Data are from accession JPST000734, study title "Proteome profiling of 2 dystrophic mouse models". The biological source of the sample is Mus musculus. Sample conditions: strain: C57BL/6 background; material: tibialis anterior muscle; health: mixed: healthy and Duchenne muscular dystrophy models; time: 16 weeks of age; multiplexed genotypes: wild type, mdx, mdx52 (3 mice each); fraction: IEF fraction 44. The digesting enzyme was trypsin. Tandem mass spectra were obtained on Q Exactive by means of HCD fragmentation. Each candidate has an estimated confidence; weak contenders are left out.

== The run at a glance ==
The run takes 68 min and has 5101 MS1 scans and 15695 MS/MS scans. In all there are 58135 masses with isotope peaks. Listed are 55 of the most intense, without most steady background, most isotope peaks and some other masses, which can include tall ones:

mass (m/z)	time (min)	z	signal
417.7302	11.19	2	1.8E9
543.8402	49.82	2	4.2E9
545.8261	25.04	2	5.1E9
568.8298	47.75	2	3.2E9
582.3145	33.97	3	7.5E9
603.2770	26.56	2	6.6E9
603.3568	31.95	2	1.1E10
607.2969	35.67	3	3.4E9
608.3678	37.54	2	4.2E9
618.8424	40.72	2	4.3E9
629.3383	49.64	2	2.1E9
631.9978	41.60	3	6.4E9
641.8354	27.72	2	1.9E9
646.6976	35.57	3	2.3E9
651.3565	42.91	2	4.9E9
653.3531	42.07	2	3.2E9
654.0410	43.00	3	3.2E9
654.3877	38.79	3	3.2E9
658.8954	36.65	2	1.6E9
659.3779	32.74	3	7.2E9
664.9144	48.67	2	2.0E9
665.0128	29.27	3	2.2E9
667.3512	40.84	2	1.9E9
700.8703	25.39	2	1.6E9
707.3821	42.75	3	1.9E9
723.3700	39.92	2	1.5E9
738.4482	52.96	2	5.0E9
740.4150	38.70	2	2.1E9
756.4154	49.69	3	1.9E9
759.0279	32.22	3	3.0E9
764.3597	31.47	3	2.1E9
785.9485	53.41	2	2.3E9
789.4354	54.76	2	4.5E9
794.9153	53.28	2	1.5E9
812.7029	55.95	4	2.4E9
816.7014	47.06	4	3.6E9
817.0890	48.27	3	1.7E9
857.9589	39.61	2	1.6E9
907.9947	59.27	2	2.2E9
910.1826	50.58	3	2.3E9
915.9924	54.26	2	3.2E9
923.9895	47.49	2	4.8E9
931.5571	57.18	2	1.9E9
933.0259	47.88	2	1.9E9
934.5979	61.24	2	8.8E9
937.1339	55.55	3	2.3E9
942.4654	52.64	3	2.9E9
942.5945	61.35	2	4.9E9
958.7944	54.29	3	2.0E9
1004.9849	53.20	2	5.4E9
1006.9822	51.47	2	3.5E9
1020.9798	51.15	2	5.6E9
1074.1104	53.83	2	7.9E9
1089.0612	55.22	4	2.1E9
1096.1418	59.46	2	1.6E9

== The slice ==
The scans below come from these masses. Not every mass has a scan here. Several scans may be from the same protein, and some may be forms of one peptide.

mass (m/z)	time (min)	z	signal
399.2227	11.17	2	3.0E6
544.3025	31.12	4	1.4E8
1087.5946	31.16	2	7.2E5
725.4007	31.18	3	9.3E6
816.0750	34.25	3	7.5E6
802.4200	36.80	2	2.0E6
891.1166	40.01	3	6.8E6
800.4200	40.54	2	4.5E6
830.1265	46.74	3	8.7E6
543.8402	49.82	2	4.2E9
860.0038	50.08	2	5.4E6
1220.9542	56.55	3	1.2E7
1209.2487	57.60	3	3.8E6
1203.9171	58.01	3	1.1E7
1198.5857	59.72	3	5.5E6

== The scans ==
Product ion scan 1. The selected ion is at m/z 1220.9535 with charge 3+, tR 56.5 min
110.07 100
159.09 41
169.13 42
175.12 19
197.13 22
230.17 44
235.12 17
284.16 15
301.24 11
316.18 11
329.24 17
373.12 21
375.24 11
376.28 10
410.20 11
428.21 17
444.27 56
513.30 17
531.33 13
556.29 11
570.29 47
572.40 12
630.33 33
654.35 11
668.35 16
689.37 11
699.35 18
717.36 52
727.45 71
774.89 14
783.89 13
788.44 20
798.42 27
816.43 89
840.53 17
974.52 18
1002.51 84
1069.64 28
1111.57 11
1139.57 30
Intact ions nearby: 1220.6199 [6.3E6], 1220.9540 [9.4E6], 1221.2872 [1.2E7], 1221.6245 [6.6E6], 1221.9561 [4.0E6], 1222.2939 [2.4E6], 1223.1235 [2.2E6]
Hits:
* (+229.16)-VDGESVWHPVSSGIPDC(+57.02)YYNVTQLPVGVTVR at M+1	0.98
Source protein: Striated muscle-specific serine/threonine-protein kinase (Speg, Q62407)
Matched peaks:
* 110.07 = Imm-H
* 159.09 = Imm-W
* 169.13 = int. PV-CO
* 175.12 = y1+
* 197.13 = int. PV
* 230.17 = tag ion
* 235.12 = int. HP
* 284.16 = int. PVS
* 301.24 = a1+
* 329.24 = b1+
* 373.12 = int. PDC(+57.02)
* 375.24 = y3+
* 428.21 = int. PVSSG
* 444.27 = b2+
* 531.33 = y5+
* 570.29 = b8++
* 630.33 = b4+
* 668.35 = b10++
* 689.37 = a5+
* 699.35 = b5-H2O+
* 717.36 = b5+
* 727.45 = y7+
* 774.89 = b13-H2O++
* 783.89 = b13++
* 788.44 = a6+
* 798.42 = b6-H2O+
* 816.43 = b6+
* 840.53 = y8+
* 974.52 = a7+
* 1002.51 = b7+
* 1069.64 = y10+
* 1111.57 = a8+
* 1139.57 = b8+

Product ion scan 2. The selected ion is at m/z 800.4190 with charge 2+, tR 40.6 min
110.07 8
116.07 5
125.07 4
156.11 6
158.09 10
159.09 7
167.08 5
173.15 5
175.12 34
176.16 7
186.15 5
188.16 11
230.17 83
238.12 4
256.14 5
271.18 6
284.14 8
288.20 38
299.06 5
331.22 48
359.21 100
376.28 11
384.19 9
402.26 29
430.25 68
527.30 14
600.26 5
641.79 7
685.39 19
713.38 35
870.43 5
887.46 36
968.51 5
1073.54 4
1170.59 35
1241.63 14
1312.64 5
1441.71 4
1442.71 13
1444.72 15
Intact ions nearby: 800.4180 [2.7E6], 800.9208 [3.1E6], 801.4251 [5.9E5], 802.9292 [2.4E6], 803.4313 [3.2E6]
Hits:
* (+229.16)-EAPWPSAQSEIR	0.99
Source protein: GTPase-activating protein and VPS9 domain-containing protein 1 (Gapvd1, Q6PAR5)
Matched peaks:
* 158.09 = y1-NH3+
* 159.09 = Imm-W
* 175.12 = y1+
* 230.17 = tag ion
* 256.14 = int. PW-CO
* 271.18 = y2-NH3+
* 284.14 = int. PW
* 288.20 = y2+
* 331.22 = a1+
* 359.21 = b1+
* 384.19 = int. PSAQ
* 402.26 = a2+
* 430.25 = b2+
* 527.30 = b3+
* 600.26 = int. PSAQSE
* 685.39 = a4+
* 713.38 = b4+
* 870.43 = y8-NH3+
* 887.46 = y8+
* 968.51 = b7+
* 1073.54 = y9+
* 1170.59 = y10+
* 1241.63 = y11+
* 1312.64 = b10+

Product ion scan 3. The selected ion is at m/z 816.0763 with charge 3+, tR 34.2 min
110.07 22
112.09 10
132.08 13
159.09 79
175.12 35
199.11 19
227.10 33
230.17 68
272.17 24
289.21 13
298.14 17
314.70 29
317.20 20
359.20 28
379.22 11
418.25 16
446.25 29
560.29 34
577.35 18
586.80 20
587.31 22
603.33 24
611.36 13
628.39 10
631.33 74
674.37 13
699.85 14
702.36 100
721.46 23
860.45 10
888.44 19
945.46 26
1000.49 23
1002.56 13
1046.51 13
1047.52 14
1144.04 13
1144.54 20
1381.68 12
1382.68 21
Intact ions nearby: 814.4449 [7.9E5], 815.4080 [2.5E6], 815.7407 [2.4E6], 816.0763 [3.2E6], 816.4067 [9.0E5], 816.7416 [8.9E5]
Hits:
* (+229.16)-SEGGAAWGTPEASQEELRSPR at M+2	0.99
Source protein: Striated muscle-specific serine/threonine-protein kinase (Speg, Q62407)
Matched peaks:
* 112.09 = Imm-R-NH3
* 159.09 = Imm-W
* 175.12 = y1+
* 199.11 = int. TP
* 227.10 = int. PE
* 230.17 = tag ion
* 272.17 = y2+
* 289.21 = a1+
* 298.14 = int. PEA
* 314.70 = y5++
* 317.20 = b1+
* 359.20 = y3+
* 379.22 = y6++
* 418.25 = a2+
* 446.25 = b2+
* 560.29 = b4+
* 586.80 = y10++
* 587.31 = y10++ 13C
* 603.33 = a5+
* 611.36 = y5-NH3+
* 628.39 = y5+
* 631.33 = b5+
* 674.37 = a6+
* 699.85 = y12++
* 702.36 = b6+
* 860.45 = a7+
* 888.44 = b7+
* 945.46 = b8+
* 1046.51 = b9+
* 1047.52 = b9+ 13C
* 1381.68 = y12-NH3+
* 1382.68 = y12-NH3+ 13C

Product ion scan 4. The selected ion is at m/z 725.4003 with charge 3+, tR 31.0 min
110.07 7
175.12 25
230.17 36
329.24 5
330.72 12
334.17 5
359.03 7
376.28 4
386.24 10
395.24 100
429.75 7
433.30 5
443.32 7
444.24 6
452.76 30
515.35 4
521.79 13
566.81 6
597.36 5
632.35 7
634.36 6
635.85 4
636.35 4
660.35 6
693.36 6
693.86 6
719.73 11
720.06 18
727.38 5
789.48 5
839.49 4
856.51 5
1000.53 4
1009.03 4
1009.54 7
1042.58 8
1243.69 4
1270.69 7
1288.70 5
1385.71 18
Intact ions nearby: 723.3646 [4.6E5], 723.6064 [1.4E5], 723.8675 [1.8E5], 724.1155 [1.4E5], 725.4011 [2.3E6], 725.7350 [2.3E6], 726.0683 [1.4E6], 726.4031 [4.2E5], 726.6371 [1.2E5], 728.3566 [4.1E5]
Hits:
* (+229.16)-VRELEGEVEN(+0.98)EQK(+229.16)R	0.99
Source protein: Myosin-1 (Myh1, Q5SX40) (or a close relative)
Matched peaks:
* 175.12 = y1+
* 230.17 = tag ion
* 329.24 = b1+
* 330.72 = y3++
* 386.24 = y4-H2O++
* 395.24 = y4++
* 444.24 = y5-NH3++
* 452.76 = y5++
* 515.35 = y2-NH3+
* 521.79 = b7++
* 566.81 = y7++
* 597.36 = b3-NH3+
* 635.85 = b9++
* 636.35 = b9++ 13C
* 693.36 = b10++
* 693.86 = b10++ 13C
* 719.73 = parent-NH3+++
* 720.06 = parent-NH3+++ 13C
* 789.48 = y4+
* 839.49 = b5-NH3+
* 856.51 = b5+
* 1042.58 = b7+
* 1270.69 = b9+
* 1385.71 = b10+

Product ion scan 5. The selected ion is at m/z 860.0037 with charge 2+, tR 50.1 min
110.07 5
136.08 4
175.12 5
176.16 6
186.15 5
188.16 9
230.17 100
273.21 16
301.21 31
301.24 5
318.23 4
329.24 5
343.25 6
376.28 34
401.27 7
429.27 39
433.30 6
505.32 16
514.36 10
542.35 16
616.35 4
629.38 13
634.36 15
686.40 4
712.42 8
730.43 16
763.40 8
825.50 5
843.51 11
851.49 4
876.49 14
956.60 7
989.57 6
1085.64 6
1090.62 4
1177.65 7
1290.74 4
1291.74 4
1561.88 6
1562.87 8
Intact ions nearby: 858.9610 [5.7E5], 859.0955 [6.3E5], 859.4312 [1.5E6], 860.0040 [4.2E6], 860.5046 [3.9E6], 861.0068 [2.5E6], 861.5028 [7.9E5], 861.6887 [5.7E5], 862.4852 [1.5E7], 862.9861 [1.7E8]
Hits:
* (+229.16)-AQLSTILEEEK(+229.16)	0.99
Source protein: Focal adhesion kinase 1 (Ptk2, P34152)
Matched peaks:
* 230.17 = tag ion
* 273.21 = a1+
* 301.21 = b1+
* 376.28 = y1+
* 401.27 = a2+
* 429.27 = b2+
* 505.32 = y2+
* 514.36 = a3+
* 542.35 = b3+
* 616.35 = y3-H2O+
* 629.38 = b4+
* 634.36 = y3+
* 712.42 = b5-H2O+
* 730.43 = b5+
* 763.40 = y4+
* 825.50 = b6-H2O+
* 843.51 = b6+
* 851.49 = parent-NH3++
* 876.49 = y5+
* 956.60 = b7+
* 989.57 = y6+
* 1085.64 = b8+
* 1090.62 = y7+
* 1177.65 = y8+
* 1290.74 = y9+
* 1291.74 = y9+ 13C

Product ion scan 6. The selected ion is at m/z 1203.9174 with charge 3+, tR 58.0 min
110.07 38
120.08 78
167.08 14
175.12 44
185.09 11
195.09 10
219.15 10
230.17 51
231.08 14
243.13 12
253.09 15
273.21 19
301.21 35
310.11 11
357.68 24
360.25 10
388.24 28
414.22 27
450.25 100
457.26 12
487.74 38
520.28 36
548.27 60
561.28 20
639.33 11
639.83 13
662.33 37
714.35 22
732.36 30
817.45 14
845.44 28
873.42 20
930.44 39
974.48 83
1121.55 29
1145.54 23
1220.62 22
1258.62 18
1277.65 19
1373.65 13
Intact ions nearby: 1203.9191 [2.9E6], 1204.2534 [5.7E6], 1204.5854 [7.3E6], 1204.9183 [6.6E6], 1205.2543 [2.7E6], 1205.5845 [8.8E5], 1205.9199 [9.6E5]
Hits:
* (+229.16)-ASC(+57.02)PSLEFVGLM(+15.99)TIGSFGHDLSQGPNPDFQR	0.99
Source protein: Pyridoxal phosphate homeostasis protein (Plpbp, Q9Z2Y8)
Matched peaks:
* 110.07 = Imm-H
* 120.08 = Imm-F
* 167.08 = int. PS-H2O
* 175.12 = y1+
* 185.09 = int. PS
* 195.09 = int. GH
* 230.17 = tag ion
* 243.13 = int. LE
* 253.09 = int. HD
* 273.21 = a1+
* 301.21 = b1+
* 310.11 = int. GHD
* 360.25 = a2+
* 388.24 = b2+
* 450.25 = y3+
* 520.28 = a3+
* 548.27 = b3+
* 662.33 = y5+
* 714.35 = b5-H2O+
* 732.36 = b5+
* 817.45 = a6+
* 845.44 = b6+
* 873.42 = y7+
* 930.44 = y8+
* 974.48 = b7+
* 1121.55 = b8+
* 1145.54 = y10+
* 1220.62 = b9+
* 1258.62 = y11+
* 1277.65 = b10+
* 1373.65 = y12+

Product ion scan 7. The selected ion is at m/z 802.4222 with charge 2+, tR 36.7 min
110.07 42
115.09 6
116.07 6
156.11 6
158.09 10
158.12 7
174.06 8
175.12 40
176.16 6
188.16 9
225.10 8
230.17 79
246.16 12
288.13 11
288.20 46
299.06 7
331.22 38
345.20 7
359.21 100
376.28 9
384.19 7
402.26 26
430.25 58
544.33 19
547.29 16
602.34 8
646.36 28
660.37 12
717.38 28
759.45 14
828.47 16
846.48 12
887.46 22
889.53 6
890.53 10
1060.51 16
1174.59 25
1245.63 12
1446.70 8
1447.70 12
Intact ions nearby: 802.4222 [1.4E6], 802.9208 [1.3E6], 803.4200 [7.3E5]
Hits:
* (+229.16)-EAPW(+3.99)PSAQSEIR	0.40
Source protein: GTPase-activating protein and VPS9 domain-containing protein 1 (Gapvd1, Q6PAR5), if the peptide is right
Matched peaks:
* 158.09 = y1-NH3+
* 175.12 = y1+
* 230.17 = tag ion
* 288.13 = int. PW(+3.99)
* 288.20 = y2+
* 331.22 = a1+
* 359.21 = b1+
* 384.19 = int. PSAQ
* 402.26 = a2+
* 430.25 = b2+
* 717.38 = b4+
* 887.46 = y8+
* 1060.51 = y9-NH3+
* 1174.59 = y10+
* 1245.63 = y11+

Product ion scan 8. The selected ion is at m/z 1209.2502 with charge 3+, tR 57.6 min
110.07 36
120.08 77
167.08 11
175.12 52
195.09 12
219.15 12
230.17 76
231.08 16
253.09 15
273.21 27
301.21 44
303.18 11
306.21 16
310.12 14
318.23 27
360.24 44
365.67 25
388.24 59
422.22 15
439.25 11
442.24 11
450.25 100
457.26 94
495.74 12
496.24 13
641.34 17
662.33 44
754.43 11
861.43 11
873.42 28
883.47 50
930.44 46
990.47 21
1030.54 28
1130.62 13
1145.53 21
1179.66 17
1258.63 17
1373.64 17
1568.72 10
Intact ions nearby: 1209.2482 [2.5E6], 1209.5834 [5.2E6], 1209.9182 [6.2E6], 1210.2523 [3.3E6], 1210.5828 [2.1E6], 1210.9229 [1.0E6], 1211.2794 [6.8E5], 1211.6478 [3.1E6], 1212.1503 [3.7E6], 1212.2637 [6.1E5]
Hits:
* (+229.16)-ASC(+57.02)P(+15.99)SLEFVGLM(+15.99)TIGSFGHDLSQGPNPDFQR	0.35
Source protein: Pyridoxal phosphate homeostasis protein (Plpbp, Q9Z2Y8), if the peptide is right
Matched peaks:
* 110.07 = Imm-H
* 120.08 = Imm-F
* 175.12 = y1+
* 195.09 = int. GH
* 230.17 = tag ion
* 253.09 = int. HD
* 273.21 = a1+
* 301.21 = b1+
* 303.18 = y2+
* 310.12 = int. GHD
* 360.24 = a2+
* 388.24 = b2+
* 450.25 = y3+
* 662.33 = y5+
* 861.43 = b6+
* 873.42 = y7+
* 930.44 = y8+
* 990.47 = b7+
* 1145.53 = y10+
* 1258.63 = y11+
* 1373.64 = y12+

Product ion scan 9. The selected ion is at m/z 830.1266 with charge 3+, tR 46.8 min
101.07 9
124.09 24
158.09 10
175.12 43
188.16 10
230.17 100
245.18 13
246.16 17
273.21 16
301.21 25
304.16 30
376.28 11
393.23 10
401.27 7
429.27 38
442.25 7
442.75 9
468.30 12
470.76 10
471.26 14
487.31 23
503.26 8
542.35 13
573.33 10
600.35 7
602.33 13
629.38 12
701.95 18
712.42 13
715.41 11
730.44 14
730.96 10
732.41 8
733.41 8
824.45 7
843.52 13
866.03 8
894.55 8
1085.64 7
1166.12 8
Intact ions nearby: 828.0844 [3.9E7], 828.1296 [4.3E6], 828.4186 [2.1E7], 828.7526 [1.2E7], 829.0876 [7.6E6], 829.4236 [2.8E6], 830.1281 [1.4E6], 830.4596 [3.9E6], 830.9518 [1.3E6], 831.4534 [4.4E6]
Against scan 5, this peptide measures about 769.37 Da heavier. The peaks in common include that scan's b1+, b2+, b3+, b4+, b6+ and b8+.
Hits:
* (+229.16)-AQLSTILEEEK(+229.16)VQQEER	0.99
Source protein: Focal adhesion kinase 1 (Ptk2, P34152)
Matched peaks:
* 101.07 = Imm-Q
* 158.09 = y1-NH3+
* 175.12 = y1+
* 230.17 = tag ion
* 273.21 = a1+
* 301.21 = b1+
* 304.16 = y2+
* 401.27 = a2+
* 429.27 = b2+
* 487.31 = int. EK(+229.16)
* 542.35 = b3+
* 573.33 = y7++
* 629.38 = b4+
* 712.42 = b5-H2O+
* 824.45 = parent-NH3+++
* 843.52 = b6+
* 1085.64 = b8+

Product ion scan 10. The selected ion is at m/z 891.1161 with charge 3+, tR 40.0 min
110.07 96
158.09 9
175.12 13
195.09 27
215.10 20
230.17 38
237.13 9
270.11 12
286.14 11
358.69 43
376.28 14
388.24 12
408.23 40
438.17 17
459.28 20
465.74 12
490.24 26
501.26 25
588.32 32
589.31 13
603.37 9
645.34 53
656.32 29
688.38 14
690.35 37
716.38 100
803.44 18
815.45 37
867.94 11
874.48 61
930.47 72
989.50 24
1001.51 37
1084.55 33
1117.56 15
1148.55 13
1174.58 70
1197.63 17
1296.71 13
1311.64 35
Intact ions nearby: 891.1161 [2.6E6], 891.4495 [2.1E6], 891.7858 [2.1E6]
Hits:
* (+229.16)-GTAEGAVDAM(+15.99)LVHGQDAITVSNGGR	0.99
Source protein: ER membrane protein complex subunit 1 (Emc1, Q8C7X2)
Matched peaks:
* 110.07 = Imm-H
* 158.09 = y1-NH3+
* 175.12 = y1+
* 195.09 = int. HG
* 215.10 = int. VD
* 230.17 = tag ion
* 237.13 = int. VH
* 286.14 = int. AVD
* 388.24 = b2+
* 438.17 = int. HGQD
* 459.28 = b3+
* 490.24 = y5+
* 588.32 = b4+
* 589.31 = y6+
* 645.34 = b5+
* 656.32 = y13++
* 688.38 = a6+
* 690.35 = y7+
* 716.38 = b6+
* 803.44 = y8+
* 815.45 = b7+
* 874.48 = y9+
* 930.47 = b8+
* 989.50 = y10+
* 1001.51 = b9+
* 1084.55 = b10-CH4SO+
* 1117.56 = y11+
* 1148.55 = b10+
* 1174.58 = y12+
* 1197.63 = b11-CH4SO+
* 1296.71 = b12-CH4SO+
* 1311.64 = y13+

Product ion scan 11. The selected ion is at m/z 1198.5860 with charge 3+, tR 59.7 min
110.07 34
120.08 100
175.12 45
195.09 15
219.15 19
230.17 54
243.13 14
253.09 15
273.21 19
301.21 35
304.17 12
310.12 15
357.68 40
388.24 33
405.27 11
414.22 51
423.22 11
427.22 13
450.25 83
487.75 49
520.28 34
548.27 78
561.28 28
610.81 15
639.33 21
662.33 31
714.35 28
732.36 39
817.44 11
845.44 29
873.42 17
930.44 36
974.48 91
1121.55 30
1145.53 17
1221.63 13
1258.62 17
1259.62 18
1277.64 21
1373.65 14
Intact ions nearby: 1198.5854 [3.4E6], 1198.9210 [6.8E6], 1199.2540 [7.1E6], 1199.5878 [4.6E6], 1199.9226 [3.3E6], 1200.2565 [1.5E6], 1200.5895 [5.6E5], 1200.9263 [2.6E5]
Relative to scan 6, this peptide measures about 15.99 Da lighter. The peaks in common include scan 6's y1+, y3+, y5+, y7+, y8+, y10+, y11+ and y12+.
Hits:
* (+229.16)-ASC(+57.02)PSLEFVGLMTIGSFGHDLSQGPNPDFQR	0.99
Source protein: Pyridoxal phosphate homeostasis protein (Plpbp, Q9Z2Y8)
Matched peaks:
* 110.07 = Imm-H
* 120.08 = Imm-F
* 175.12 = y1+
* 195.09 = int. GH
* 230.17 = tag ion
* 243.13 = int. LE
* 253.09 = int. HD
* 273.21 = a1+
* 301.21 = b1+
* 304.17 = int. FVG
* 310.12 = int. GHD
* 388.24 = b2+
* 427.22 = int. PSLE
* 450.25 = y3+
* 520.28 = a3+
* 548.27 = b3+
* 662.33 = y5+
* 714.35 = b5-H2O+
* 732.36 = b5+
* 817.44 = a6+
* 845.44 = b6+
* 873.42 = y7+
* 930.44 = y8+
* 974.48 = b7+
* 1121.55 = b8+
* 1145.53 = y10+
* 1258.62 = y11+
* 1259.62 = y11+ 13C
* 1277.64 = b10+
* 1373.65 = y12+

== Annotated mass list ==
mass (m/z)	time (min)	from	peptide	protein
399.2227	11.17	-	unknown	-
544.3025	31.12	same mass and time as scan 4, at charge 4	(+229.16)-VRELEGEVEN(+0.98)EQK(+229.16)R	Myh1 (or a close relative)
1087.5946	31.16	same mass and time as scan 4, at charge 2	(+229.16)-VRELEGEVEN(+0.98)EQK(+229.16)R	Myh1 (or a close relative)
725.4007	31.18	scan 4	(+229.16)-VRELEGEVEN(+0.98)EQK(+229.16)R	Myh1 (or a close relative)
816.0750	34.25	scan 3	(+229.16)-SEGGAAWGTPEASQEELRSPR at M+2	Speg
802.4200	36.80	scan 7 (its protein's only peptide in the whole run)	(+229.16)-EAPW(+3.99)PSAQSEIR (only a guess)	Gapvd1, if the peptide is right (rests on one peptide)
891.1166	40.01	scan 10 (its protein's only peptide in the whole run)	(+229.16)-GTAEGAVDAM(+15.99)LVHGQDAITVSNGGR	Emc1 (rests on one peptide)
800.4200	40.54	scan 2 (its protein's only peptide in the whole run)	(+229.16)-EAPWPSAQSEIR	Gapvd1 (rests on one peptide)
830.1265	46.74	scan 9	(+229.16)-AQLSTILEEEK(+229.16)VQQEER	Ptk2
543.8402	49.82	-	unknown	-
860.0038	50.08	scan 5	(+229.16)-AQLSTILEEEK(+229.16)	Ptk2
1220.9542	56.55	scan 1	(+229.16)-VDGESVWHPVSSGIPDC(+57.02)YYNVTQLPVGVTVR at M+1	Speg
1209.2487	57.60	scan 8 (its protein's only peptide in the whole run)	(+229.16)-ASC(+57.02)P(+15.99)SLEFVGLM(+15.99)TIGSFGHDLSQGPNPDFQR (only a guess)	Plpbp, if the peptide is right (rests on one peptide)
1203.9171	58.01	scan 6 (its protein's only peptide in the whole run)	(+229.16)-ASC(+57.02)PSLEFVGLM(+15.99)TIGSFGHDLSQGPNPDFQR	Plpbp (rests on one peptide)
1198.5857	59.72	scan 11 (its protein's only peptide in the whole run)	(+229.16)-ASC(+57.02)PSLEFVGLMTIGSFGHDLSQGPNPDFQR	Plpbp (rests on one peptide)

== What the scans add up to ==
- Scans 1 and 3: 2 peptides of Striated muscle-specific serine/threonine-protein kinase (Speg, Q62407). These scans cover residues 445-465 and 2718-2748 of its 3262 residues.
- Scans 5 and 9: 2 peptides of Focal adhesion kinase 1 (Ptk2, P34152). These scans cover residues 674-690 of its 1052 residues.